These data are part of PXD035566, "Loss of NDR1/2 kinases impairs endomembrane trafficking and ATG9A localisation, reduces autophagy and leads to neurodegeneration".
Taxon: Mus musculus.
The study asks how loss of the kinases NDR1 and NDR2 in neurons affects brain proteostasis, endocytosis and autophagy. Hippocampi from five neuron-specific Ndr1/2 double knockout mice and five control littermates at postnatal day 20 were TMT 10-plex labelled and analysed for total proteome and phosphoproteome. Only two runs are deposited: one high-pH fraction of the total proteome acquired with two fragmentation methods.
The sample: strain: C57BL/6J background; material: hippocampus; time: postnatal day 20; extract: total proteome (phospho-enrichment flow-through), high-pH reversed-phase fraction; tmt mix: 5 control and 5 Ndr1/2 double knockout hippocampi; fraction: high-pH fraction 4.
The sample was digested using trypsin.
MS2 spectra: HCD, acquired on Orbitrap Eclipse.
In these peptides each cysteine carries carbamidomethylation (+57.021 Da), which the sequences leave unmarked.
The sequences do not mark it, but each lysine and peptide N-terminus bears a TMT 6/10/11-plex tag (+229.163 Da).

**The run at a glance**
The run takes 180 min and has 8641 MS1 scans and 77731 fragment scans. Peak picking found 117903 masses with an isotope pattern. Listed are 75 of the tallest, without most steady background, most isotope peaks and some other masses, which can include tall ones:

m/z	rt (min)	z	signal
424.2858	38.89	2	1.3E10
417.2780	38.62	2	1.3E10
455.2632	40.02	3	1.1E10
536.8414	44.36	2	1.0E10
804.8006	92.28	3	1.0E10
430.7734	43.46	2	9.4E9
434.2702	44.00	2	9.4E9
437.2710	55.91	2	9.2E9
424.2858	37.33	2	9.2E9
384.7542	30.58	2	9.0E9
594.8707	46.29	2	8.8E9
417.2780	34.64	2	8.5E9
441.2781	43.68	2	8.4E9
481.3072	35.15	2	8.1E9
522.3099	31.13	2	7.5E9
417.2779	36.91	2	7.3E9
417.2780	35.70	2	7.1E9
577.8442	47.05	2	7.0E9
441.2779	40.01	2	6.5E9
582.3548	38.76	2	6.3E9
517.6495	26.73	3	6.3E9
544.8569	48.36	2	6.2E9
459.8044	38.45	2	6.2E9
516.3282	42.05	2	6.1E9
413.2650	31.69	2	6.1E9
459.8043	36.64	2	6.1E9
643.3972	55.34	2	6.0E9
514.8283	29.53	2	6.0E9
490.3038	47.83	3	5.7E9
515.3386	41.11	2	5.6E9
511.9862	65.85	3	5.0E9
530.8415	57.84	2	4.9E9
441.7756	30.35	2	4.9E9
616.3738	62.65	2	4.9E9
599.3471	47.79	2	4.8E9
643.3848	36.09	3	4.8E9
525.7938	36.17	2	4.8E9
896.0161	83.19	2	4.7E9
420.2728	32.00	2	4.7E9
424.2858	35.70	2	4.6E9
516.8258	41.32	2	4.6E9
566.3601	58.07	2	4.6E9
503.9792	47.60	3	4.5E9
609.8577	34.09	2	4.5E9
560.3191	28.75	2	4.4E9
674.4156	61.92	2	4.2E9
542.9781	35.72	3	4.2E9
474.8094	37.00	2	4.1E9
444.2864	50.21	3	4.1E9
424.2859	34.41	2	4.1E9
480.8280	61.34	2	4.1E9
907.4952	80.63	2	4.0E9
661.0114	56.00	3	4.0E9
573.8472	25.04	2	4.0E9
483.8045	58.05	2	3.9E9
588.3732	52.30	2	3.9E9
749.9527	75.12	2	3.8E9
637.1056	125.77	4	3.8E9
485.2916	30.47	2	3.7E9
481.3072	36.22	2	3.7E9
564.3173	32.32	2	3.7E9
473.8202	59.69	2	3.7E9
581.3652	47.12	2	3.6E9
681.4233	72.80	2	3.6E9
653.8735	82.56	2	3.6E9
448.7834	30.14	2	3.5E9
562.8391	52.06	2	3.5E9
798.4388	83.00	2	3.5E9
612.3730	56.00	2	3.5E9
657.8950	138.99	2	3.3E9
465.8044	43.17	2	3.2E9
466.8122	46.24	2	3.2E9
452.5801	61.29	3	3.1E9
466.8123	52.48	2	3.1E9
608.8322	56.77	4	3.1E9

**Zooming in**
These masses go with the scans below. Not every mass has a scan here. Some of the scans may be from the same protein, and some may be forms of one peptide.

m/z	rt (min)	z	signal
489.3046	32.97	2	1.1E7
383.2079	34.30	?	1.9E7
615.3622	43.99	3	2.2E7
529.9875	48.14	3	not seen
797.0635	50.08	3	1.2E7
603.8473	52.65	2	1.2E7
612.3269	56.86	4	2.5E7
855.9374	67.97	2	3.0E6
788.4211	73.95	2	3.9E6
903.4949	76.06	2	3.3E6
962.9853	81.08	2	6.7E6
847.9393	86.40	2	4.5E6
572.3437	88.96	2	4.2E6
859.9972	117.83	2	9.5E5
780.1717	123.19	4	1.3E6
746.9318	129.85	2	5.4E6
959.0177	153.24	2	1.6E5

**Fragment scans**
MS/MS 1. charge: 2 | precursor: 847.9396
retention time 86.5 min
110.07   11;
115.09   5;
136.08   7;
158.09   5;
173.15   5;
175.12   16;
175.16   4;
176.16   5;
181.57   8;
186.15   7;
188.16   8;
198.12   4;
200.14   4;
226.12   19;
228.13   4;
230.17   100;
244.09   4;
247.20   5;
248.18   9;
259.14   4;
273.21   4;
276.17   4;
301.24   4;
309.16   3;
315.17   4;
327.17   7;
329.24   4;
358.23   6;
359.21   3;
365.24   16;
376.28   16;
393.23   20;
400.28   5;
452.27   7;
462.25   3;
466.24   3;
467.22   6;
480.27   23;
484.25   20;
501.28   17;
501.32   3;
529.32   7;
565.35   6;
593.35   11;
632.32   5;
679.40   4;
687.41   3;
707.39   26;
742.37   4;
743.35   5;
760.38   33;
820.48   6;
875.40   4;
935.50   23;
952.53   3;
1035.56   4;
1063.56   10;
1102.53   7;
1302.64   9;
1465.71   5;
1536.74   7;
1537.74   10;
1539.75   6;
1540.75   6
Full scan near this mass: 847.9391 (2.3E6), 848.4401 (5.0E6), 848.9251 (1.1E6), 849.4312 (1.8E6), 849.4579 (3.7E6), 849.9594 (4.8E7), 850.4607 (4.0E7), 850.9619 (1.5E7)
Fragment ions: 175.12 [y1 +R] | 276.17 [y2 +T] | 501.28 [y4 +PQ] | 632.32 [y5 +M] | 760.38 [y6 +Q] | 875.40 [y7 +D] | 1102.53 [y9 +NI] | 1302.64 [y11 +SI] | 393.23 [b1 +Y] | 480.27 [b2 +S] | 593.35 [b3 +I] | 707.39 [b4 +N] | 820.48 [b5 +I] | 935.50 [b6 +D] | 1063.56 [b7 +Q] | 158.09 [y1-NH3] | 259.14 [y2-NH3] | 484.25 [y4-NH3] | 742.37 [y6-H2O] | 743.35 [y6-NH3] | 462.25 [b2-H2O] | 365.24 [a1] | 452.27 [a2] | 565.35 [a3] | 679.40 [a4] | 1035.56 [a7] | 198.12 [internal PQ-CO] | 200.14 [internal IN-CO] | 226.12 [internal PQ] | 228.13 [internal IN] | 244.09 [internal DQ] | 309.16 [internal PQT-H2O] | 315.17 [internal SIN] | 327.17 [internal PQT] | 136.08 [Y immonium] | 230.17 [whole tag]
Putative peptide: YSINIDQMPQTR - 0.99
Protein: Adhesion G protein-coupled receptor B1 (Adgrb1, Q3UHD1)

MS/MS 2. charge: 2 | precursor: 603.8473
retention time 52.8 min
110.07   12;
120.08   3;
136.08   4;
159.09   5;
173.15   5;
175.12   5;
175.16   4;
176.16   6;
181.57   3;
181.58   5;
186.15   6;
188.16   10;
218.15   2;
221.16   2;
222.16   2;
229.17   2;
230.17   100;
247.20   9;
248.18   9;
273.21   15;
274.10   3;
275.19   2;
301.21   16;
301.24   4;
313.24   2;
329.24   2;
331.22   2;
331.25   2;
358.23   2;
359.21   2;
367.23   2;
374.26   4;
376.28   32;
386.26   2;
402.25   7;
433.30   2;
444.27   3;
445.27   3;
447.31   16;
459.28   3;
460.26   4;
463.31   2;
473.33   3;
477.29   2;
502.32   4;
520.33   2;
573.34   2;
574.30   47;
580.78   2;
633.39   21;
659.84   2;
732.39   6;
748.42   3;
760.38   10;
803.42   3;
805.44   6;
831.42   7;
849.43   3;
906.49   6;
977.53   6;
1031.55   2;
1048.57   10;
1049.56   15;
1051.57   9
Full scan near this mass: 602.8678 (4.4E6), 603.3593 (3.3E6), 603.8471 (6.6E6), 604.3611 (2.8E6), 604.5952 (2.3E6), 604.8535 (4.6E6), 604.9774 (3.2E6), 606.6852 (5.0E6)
Fragment ions: 376.28 [y1 +K] | 447.31 [y2 +A] | 633.39 [y3 +W] | 748.42 [y4 +D] | 805.44 [y5 +G] | 906.49 [y6 +T] | 301.21 [b1 +A] | 402.25 [b2 +T] | 459.28 [b3 +G] | 574.30 [b4 +D] | 760.38 [b5 +W] | 831.42 [b6 +A] | 273.21 [a1] | 374.26 [a2] | 732.39 [a5] | 803.42 [a6] | 274.10 [internal TGD] | 159.09 [W immonium] | 230.17 [whole tag]
Putative peptide: ATGDWAK - 0.99
Protein: Adhesion G protein-coupled receptor B1 (Adgrb1, Q3UHD1)

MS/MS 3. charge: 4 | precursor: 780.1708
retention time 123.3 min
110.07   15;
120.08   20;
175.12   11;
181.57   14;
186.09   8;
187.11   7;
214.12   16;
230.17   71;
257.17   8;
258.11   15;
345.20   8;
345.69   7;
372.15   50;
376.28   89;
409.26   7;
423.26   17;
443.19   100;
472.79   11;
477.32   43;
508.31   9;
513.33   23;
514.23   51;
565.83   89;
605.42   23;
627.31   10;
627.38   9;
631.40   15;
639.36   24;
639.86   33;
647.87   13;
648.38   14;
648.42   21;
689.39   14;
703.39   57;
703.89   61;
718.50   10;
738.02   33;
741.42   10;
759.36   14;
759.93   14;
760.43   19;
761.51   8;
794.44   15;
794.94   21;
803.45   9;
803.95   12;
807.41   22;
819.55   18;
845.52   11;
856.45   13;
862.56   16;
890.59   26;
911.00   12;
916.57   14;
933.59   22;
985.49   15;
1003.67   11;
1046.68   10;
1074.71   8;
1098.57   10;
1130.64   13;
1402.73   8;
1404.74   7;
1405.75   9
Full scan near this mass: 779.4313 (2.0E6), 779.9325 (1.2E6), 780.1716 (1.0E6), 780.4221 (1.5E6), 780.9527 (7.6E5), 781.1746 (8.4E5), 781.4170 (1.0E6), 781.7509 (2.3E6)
Fragment ions: 376.28 [y1 +K] | 513.33 [y2 +H] | 257.17 [y2²⁺] | 627.38 [y3 +N] | 741.42 [y4 +N] | 856.45 [y5 +D] | 985.49 [y6 +E] | 1098.57 [y7 +L] | 423.26 [b3²⁺ +KEE] | 472.79 [b4²⁺ +V] | 508.31 [b5²⁺ +A] | 1130.64 [b6 +D] | 565.83 [b6²⁺] | 639.36 [b7²⁺ +F] | 703.39 [b8²⁺ +Q] | 759.93 [b9²⁺ +L] | 803.45 [b10²⁺ +S] | 794.44 [b10-H2O²⁺] | 110.07 [H immonium] | 120.08 [F immonium] | 230.17 [whole tag] | 639.86 [b7²⁺+i] | 703.89 [b8²⁺+i] | 760.43 [b9²⁺+i] | 794.94 [b10-H2O²⁺+i] | 803.95 [b10²⁺+i]
Putative peptide: KEEVADFQLSVDSLLEDNNHK - 0.99
Protein: Probable arginine--tRNA ligase, mitochondrial (Rars2, Q3U186)

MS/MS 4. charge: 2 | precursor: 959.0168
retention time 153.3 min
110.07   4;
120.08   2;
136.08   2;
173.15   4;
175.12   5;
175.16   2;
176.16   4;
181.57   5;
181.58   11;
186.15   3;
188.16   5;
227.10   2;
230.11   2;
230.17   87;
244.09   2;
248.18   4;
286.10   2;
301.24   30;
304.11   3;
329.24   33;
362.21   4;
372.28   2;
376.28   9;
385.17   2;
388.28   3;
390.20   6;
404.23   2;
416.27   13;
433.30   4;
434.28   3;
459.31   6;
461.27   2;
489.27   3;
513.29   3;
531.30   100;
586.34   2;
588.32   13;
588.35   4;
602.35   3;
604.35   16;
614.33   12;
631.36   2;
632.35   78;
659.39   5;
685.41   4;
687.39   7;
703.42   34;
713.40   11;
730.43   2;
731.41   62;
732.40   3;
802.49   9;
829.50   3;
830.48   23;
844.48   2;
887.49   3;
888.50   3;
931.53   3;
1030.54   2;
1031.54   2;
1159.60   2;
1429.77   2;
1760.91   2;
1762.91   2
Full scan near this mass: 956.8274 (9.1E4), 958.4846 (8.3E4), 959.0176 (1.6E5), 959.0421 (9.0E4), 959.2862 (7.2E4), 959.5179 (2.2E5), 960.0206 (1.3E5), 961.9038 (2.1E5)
Fragment ions: 175.12 [y1 +R] | 404.23 [y3 +TQ] | 887.49 [y7] | 390.20 [b1 +C] | 489.27 [b2 +V] | 602.35 [b3 +L] | 844.48 [b5 +EL] | 1030.54 [b7 +AD] | 362.21 [a1] | 461.27 [a2] | 230.17 [whole tag] | 888.50 [y7+i]
Putative peptide: CVLELADQILETQR - 0.90
Protein: Intercellular adhesion molecule 1 (Icam1, P13597)

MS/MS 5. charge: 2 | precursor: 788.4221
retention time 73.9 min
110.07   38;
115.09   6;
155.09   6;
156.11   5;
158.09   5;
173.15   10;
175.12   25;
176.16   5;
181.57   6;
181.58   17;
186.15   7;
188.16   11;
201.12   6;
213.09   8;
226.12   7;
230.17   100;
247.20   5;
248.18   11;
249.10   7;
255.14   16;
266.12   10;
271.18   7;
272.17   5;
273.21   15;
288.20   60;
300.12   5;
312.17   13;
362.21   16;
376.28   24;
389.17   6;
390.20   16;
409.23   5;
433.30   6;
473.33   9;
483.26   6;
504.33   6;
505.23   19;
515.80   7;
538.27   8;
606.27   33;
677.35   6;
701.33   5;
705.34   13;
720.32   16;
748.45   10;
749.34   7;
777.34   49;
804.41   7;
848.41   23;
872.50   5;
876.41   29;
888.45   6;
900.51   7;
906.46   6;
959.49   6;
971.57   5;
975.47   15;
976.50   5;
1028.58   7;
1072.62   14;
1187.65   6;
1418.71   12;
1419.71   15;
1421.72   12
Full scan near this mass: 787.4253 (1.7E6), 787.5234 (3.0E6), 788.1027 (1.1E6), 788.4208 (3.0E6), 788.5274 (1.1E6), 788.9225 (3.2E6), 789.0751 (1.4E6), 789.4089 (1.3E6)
Fragment ions: 175.12 [y1 +R] | 272.17 [y2 +P] | 390.20 [b1 +C] | 505.23 [b2 +D] | 606.27 [b3 +T] | 705.34 [b4 +V] | 804.41 [b5 +V] | 976.50 [b7 +TA] | 158.09 [y1-NH3] | 255.14 [y2-NH3] | 312.17 [y3-NH3] | 362.21 [a1] | 677.35 [a4] | 226.12 [internal AGP] | 230.17 [whole tag]
Putative peptide: CDTVVTAISAGPR - 0.99
Protein: Probable arginine--tRNA ligase, mitochondrial (Rars2, Q3U186)

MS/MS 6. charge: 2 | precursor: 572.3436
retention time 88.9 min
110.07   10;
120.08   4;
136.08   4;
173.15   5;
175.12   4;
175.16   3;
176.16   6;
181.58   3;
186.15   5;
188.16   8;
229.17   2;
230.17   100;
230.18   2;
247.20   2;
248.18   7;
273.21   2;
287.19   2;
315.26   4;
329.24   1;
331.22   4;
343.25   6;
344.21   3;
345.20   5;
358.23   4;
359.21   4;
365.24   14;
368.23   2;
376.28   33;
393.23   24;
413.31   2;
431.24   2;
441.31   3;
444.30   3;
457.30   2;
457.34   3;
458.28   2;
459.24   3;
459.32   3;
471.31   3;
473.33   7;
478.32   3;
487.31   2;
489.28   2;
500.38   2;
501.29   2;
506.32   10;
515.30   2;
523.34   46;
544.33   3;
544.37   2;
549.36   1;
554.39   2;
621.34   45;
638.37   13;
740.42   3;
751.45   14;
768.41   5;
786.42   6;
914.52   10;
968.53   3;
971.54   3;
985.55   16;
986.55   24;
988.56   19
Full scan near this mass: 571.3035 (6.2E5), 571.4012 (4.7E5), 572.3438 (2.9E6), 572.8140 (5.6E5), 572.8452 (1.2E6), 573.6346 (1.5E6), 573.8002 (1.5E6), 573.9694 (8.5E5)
Fragment ions: no assignments
Putative peptide: no reliable match

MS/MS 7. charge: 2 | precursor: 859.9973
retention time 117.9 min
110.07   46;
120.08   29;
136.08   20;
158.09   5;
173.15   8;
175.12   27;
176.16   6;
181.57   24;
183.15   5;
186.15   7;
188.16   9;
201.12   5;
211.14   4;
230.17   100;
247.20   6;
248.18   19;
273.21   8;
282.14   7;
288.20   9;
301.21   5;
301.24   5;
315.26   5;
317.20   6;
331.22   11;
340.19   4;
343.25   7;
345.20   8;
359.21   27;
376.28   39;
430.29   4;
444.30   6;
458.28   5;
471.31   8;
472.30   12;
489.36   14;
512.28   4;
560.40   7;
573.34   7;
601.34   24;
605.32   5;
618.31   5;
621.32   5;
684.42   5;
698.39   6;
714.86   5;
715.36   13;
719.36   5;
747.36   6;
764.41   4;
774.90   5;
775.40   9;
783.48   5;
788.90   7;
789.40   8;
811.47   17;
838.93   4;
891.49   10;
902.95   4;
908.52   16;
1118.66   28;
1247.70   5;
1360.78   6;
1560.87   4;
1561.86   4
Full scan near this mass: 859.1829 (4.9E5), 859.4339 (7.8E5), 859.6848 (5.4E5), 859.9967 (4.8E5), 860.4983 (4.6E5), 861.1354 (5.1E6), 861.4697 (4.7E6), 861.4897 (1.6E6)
Fragment ions: 175.12 [y1 +R] | 288.20 [y2 +L] | 1118.66 [y10] | 1247.70 [y11 +E] | 1360.78 [y12 +L] | 359.21 [b1 +E] | 472.30 [b2 +L] | 601.34 [b3 +E] | 698.39 [b4 +P] | 811.47 [b5 +L] | 908.52 [b6 +P] | 158.09 [y1-NH3] | 891.49 [y8-NH3] | 331.22 [a1] | 444.30 [a2] | 573.34 [a3] | 783.48 [a5] | 282.14 [internal PPS] | 340.19 [internal LEP] | 621.32 [internal PPSPLE] | 230.17 [whole tag]
Putative peptide: ELEPLPPSPLELR - 0.99
Protein: Adhesion G protein-coupled receptor B1 (Adgrb1, Q3UHD1)

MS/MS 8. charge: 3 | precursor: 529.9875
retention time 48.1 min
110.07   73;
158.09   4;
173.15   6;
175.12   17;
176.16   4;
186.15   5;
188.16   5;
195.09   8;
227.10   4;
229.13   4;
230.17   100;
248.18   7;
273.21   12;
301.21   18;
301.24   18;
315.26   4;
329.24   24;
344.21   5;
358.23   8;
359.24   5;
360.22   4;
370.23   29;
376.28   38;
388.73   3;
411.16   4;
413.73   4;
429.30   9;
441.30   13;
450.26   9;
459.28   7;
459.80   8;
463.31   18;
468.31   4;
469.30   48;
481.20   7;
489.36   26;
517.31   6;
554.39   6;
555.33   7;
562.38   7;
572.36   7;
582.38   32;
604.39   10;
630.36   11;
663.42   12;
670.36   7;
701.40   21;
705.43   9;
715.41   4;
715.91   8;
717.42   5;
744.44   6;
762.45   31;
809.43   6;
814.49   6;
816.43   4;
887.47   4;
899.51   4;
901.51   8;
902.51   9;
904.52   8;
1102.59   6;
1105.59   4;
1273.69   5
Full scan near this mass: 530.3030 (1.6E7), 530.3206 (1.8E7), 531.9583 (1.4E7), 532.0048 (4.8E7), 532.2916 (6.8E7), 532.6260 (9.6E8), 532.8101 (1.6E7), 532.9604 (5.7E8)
Fragment ions: 376.28 [y1 +K] | 463.31 [y2 +S] | 562.38 [y3 +V] | 663.42 [y4 +T] | 459.80 [y6²⁺ +RV] | 517.31 [y7²⁺ +D] | 630.36 [y9²⁺ +PE] | 329.24 [b1 +V] | 555.33 [b3 +PE] | 670.36 [b4 +D] | 413.73 [b5²⁺ +R] | 809.43 [b5-NH3] | 301.24 [a1] | 230.17 [whole tag]
Putative peptide: VPEDRVTVSK - 0.99
Protein: Adhesion G protein-coupled receptor B1 (Adgrb1, Q3UHD1)

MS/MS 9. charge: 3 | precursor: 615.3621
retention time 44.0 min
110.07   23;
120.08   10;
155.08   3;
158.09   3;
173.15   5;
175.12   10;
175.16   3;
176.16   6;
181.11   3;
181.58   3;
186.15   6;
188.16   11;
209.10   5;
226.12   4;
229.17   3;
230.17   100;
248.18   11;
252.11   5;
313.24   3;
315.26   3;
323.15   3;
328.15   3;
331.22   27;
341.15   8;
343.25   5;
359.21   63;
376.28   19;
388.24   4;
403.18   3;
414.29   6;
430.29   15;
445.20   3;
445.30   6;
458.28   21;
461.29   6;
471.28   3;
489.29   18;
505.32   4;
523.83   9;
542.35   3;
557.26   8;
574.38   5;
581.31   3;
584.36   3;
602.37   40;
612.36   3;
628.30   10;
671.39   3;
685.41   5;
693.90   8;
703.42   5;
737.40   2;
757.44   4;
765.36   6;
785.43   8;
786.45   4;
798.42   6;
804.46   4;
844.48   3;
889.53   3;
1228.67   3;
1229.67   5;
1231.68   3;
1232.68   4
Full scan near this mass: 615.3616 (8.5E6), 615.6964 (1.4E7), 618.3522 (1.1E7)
Fragment ions: 376.28 [y1 +K] | 505.32 [y2 +E] | 602.37 [y3 +P] | 523.83 [y5²⁺ +SK] | 693.90 [y9²⁺] | 359.21 [b1 +E] | 458.28 [b2 +V] | 612.36 [b4 +PG] | 798.42 [b6 +AD] | 584.36 [y3-H2O] | 331.22 [a1] | 430.29 [a2] | 226.12 [internal PGA] | 341.15 [internal PGAD] | 542.35 [internal SKP] | 671.39 [internal SKPE] | 785.43 [internal PGADSK] | 230.17 [whole tag]
Putative peptide: EVPGADSKPEK - 0.99
Protein: Adhesion G protein-coupled receptor B1 (Adgrb1, Q3UHD1)

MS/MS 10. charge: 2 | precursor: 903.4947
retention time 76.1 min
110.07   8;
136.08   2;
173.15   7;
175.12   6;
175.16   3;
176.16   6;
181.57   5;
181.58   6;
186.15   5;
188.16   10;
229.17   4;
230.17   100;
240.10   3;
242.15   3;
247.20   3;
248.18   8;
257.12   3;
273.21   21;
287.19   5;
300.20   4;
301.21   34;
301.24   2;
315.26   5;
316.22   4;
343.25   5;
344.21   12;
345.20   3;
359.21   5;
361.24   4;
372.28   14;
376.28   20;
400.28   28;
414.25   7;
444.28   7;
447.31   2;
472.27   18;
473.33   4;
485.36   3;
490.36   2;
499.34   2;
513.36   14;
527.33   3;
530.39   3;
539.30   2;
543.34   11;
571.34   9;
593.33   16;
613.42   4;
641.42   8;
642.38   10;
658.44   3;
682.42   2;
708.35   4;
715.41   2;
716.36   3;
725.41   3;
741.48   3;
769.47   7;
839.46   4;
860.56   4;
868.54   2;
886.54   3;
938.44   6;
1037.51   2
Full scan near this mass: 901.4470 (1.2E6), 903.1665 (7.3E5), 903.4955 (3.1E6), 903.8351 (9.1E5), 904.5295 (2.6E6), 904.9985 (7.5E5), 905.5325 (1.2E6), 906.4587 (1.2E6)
Fragment ions: 376.28 [y1 +K] | 593.33 [y3 +GC] | 708.35 [y4 +D] | 938.44 [y6 +TE] | 1037.51 [y7 +V] | 301.21 [b1 +A] | 400.28 [b2 +V] | 513.36 [b3 +L] | 641.42 [b4 +Q] | 769.47 [b5 +Q] | 868.54 [b6 +V] | 273.21 [a1] | 372.28 [a2] | 485.36 [a3] | 613.42 [a4] | 741.48 [a5] | 230.17 [whole tag]
Putative peptide: AVLQQVTEDGCK - 0.99
Protein: Probable arginine--tRNA ligase, mitochondrial (Rars2, Q3U186)

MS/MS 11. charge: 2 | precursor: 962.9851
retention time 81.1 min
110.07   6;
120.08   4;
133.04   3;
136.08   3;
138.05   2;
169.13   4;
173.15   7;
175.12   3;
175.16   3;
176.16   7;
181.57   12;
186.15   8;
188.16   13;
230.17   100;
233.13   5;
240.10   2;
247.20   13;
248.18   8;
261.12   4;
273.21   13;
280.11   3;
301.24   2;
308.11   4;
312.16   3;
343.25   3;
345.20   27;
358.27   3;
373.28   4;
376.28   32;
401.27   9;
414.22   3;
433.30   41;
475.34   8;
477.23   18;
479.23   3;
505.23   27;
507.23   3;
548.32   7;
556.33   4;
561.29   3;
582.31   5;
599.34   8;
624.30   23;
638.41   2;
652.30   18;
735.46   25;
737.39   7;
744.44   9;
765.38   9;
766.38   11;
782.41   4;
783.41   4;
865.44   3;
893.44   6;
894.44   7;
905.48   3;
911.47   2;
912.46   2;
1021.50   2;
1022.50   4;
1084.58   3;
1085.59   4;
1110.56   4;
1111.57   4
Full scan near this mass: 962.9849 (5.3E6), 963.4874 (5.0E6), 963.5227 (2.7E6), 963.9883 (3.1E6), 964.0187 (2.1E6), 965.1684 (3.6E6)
Fragment ions: 376.28 [y1 +K] | 433.30 [y2 +G] | 548.32 [y3 +D] | 744.44 [y5 +PV] | 345.20 [b1 +D] | 505.23 [b2 +C] | 652.30 [b3 +F] | 765.38 [b4 +L] | 893.44 [b5 +Q] | 1021.50 [b6 +Q] | 358.27 [y1-H2O] | 477.23 [a2] | 624.30 [a3] | 737.39 [a4] | 865.44 [a5] | 312.16 [internal PVD] | 120.08 [F immonium] | 133.04 [C(cam) immonium] | 230.17 [whole tag] | 894.44 [b5+i]
Putative peptide: DCFLQQCPVDGK - 0.99
Protein: Adhesion G protein-coupled receptor B1 (Adgrb1, Q3UHD1)

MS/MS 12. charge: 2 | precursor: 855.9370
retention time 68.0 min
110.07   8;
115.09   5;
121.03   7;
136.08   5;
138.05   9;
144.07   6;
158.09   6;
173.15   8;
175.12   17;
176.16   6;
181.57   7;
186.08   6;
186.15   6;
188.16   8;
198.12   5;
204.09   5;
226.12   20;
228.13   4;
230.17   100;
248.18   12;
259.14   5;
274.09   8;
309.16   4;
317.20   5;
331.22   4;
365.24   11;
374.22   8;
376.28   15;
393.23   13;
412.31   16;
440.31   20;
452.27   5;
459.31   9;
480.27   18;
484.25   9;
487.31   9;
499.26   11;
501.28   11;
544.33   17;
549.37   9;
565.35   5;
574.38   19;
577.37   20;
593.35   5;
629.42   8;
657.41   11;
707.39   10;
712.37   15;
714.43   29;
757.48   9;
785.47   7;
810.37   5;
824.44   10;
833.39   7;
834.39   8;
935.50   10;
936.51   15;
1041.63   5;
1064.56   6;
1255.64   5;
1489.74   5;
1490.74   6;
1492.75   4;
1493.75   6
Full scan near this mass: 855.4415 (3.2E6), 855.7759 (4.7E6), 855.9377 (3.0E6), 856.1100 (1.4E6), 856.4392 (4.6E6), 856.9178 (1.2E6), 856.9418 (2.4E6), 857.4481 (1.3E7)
Compared with scan 1, this peptide measures about 15.99 Da heavier. Shared peaks include that scan's b1, b2, b3, b4, b6, y1 and y4.
Fragment ions: 175.12 [y1 +R] | 501.28 [y4 +PQT] | 393.23 [b1 +Y] | 480.27 [b2 +S] | 593.35 [b3 +I] | 707.39 [b4 +N] | 935.50 [b6 +ID] | 158.09 [y1-NH3] | 259.14 [y2-NH3] | 484.25 [y4-NH3] | 712.37 [y6-CH4SO] | 365.24 [a1] | 452.27 [a2] | 565.35 [a3] | 136.08 [Y immonium] | 230.17 [whole tag]
Putative peptide: YSINIDQM[Oxidation]PQTR - 0.99
Protein: Adhesion G protein-coupled receptor B1 (Adgrb1, Q3UHD1)

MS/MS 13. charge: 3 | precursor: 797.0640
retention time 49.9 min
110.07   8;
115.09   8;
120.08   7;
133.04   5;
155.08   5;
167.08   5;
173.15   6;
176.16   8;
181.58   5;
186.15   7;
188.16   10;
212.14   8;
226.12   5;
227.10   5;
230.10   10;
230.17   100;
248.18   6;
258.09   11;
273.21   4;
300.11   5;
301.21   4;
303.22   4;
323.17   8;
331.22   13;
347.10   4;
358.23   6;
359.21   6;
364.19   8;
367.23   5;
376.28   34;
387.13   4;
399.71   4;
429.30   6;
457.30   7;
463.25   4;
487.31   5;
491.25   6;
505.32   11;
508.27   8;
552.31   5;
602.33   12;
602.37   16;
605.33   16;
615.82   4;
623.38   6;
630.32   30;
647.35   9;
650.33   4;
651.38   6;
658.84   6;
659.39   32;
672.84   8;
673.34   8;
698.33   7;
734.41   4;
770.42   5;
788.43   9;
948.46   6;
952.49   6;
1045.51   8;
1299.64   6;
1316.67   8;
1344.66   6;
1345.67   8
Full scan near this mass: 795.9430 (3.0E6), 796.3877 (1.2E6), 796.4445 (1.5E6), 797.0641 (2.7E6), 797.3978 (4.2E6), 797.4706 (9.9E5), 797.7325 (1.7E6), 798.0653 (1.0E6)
Fragment ions: 376.28 [y1 +K] | 505.32 [y2 +E] | 602.37 [y3 +P] | 659.39 [y4 +G] | 788.43 [y5 +E] | 948.46 [y6 +C] | 1045.51 [y7 +P] | 331.22 [b1 +T] | 491.25 [b2 +C] | 647.35 [b3 +R] | 615.82 [b9²⁺] | 1344.66 [b10 +N] | 672.84 [b10²⁺] | 487.31 [y2-H2O] | 770.42 [y5-H2O] | 630.32 [b3-NH3] | 364.19 [b4-NH3²⁺] | 952.49 [b6-NH3] | 303.22 [a1] | 463.25 [a2] | 1316.67 [a10] | 323.17 [internal PPQ] | 347.10 [internal CEG] | 387.13 [internal PCE] | 120.08 [F immonium] | 133.04 [C(cam) immonium] | 230.17 [whole tag] | 673.34 [b10²⁺+i] | 1345.67 [b10+i]
Putative peptide: TCRPPQFGGNPCEGPEK - 0.99
Protein: Adhesion G protein-coupled receptor B1 (Adgrb1, Q3UHD1)

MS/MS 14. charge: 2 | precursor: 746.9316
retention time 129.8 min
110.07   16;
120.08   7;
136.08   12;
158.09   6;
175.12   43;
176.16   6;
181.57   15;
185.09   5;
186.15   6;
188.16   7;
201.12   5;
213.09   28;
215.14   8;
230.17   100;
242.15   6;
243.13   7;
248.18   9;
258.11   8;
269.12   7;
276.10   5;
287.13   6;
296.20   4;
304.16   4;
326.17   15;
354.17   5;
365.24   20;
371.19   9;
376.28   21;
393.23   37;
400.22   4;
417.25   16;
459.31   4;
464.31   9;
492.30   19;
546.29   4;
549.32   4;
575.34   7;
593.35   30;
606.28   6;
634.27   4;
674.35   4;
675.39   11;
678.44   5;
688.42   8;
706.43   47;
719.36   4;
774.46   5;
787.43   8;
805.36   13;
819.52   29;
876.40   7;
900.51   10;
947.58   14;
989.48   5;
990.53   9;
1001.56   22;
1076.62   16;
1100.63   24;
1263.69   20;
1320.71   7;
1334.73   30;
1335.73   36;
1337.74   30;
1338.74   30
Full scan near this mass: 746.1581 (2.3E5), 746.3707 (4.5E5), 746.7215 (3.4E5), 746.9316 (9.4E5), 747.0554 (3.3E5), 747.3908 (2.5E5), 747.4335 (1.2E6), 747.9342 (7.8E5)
Fragment ions: 175.12 [y1 +R] | 304.16 [y2 +E] | 417.25 [y3 +L] | 546.29 [y4 +E] | 674.35 [y5 +Q] | 787.43 [y6 +L] | 900.51 [y7 +L] | 1001.56 [y8 +T] | 1100.63 [y9 +V] | 393.23 [b1 +Y] | 492.30 [b2 +V] | 593.35 [b3 +T] | 706.43 [b4 +L] | 819.52 [b5 +L] | 947.58 [b6 +Q] | 1076.62 [b7 +E] | 158.09 [y1-NH3] | 287.13 [y2-NH3] | 400.22 [y3-NH3] | 575.34 [b3-H2O] | 688.42 [b4-H2O] | 365.24 [a1] | 464.31 [a2] | 678.44 [a4] | 201.12 [internal VT] | 215.14 [internal TL] | 242.15 [internal LQ] | 243.13 [internal EL] | 258.11 [internal QE] | 371.19 [internal LQE] | 136.08 [Y immonium] | 230.17 [whole tag]
Putative peptide: YVTLLQELER - 0.99
Protein: Rho guanine nucleotide exchange factor 6 (Arhgef6, Q8K4I3)

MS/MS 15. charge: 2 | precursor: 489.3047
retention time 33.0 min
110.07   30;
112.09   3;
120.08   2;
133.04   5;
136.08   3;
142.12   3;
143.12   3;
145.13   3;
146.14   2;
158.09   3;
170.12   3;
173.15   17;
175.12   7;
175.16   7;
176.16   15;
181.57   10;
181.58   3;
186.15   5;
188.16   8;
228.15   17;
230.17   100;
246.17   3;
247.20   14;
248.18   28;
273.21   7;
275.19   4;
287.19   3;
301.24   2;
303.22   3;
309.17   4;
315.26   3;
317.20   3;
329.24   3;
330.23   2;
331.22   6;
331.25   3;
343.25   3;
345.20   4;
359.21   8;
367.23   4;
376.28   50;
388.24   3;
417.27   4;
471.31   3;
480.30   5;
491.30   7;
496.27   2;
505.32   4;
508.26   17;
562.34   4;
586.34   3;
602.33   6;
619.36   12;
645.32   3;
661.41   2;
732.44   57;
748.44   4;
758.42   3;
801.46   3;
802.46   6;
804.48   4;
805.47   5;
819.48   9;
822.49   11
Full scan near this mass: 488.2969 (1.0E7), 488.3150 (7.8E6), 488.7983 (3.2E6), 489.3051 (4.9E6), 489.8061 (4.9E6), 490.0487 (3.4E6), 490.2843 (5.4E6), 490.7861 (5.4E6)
Fragment ions: no assignments
Putative peptide: no peptide assigned

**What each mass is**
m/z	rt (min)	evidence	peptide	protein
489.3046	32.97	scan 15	unlabelled	-
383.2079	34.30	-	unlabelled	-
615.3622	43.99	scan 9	EVPGADSKPEK	Adgrb1
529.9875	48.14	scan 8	VPEDRVTVSK	Adgrb1
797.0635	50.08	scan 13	TCRPPQFGGNPCEGPEK	Adgrb1
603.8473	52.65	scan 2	ATGDWAK	Adgrb1
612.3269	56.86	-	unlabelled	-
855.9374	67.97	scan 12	YSINIDQM[Oxidation]PQTR	Adgrb1
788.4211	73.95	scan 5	CDTVVTAISAGPR	Rars2
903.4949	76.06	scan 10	AVLQQVTEDGCK	Rars2
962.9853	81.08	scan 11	DCFLQQCPVDGK	Adgrb1
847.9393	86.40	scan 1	YSINIDQMPQTR	Adgrb1
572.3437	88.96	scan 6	unlabelled	-
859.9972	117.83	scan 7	ELEPLPPSPLELR	Adgrb1
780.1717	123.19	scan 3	KEEVADFQLSVDSLLEDNNHK	Rars2
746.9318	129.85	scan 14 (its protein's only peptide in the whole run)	YVTLLQELER	Arhgef6 (rests on one peptide)
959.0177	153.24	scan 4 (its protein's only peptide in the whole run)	CVLELADQILETQR	Icam1 (rests on one peptide)

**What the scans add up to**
- Scans 1, 2, 7, 8, 9, 11, 12 and 13: 7 peptides of Adhesion G protein-coupled receptor B1 (Adgrb1, Q3UHD1). These scans cover residues 435-451, 513-524, 793-809, 1363-1374, 1510-1520 and 1545-1557 of its 1582 residues.
- Scans 3, 5 and 10: 3 peptides of Probable arginine--tRNA ligase, mitochondrial (Rars2, Q3U186). These scans cover residues 36-56, 74-86 and 100-111 of its 578 residues.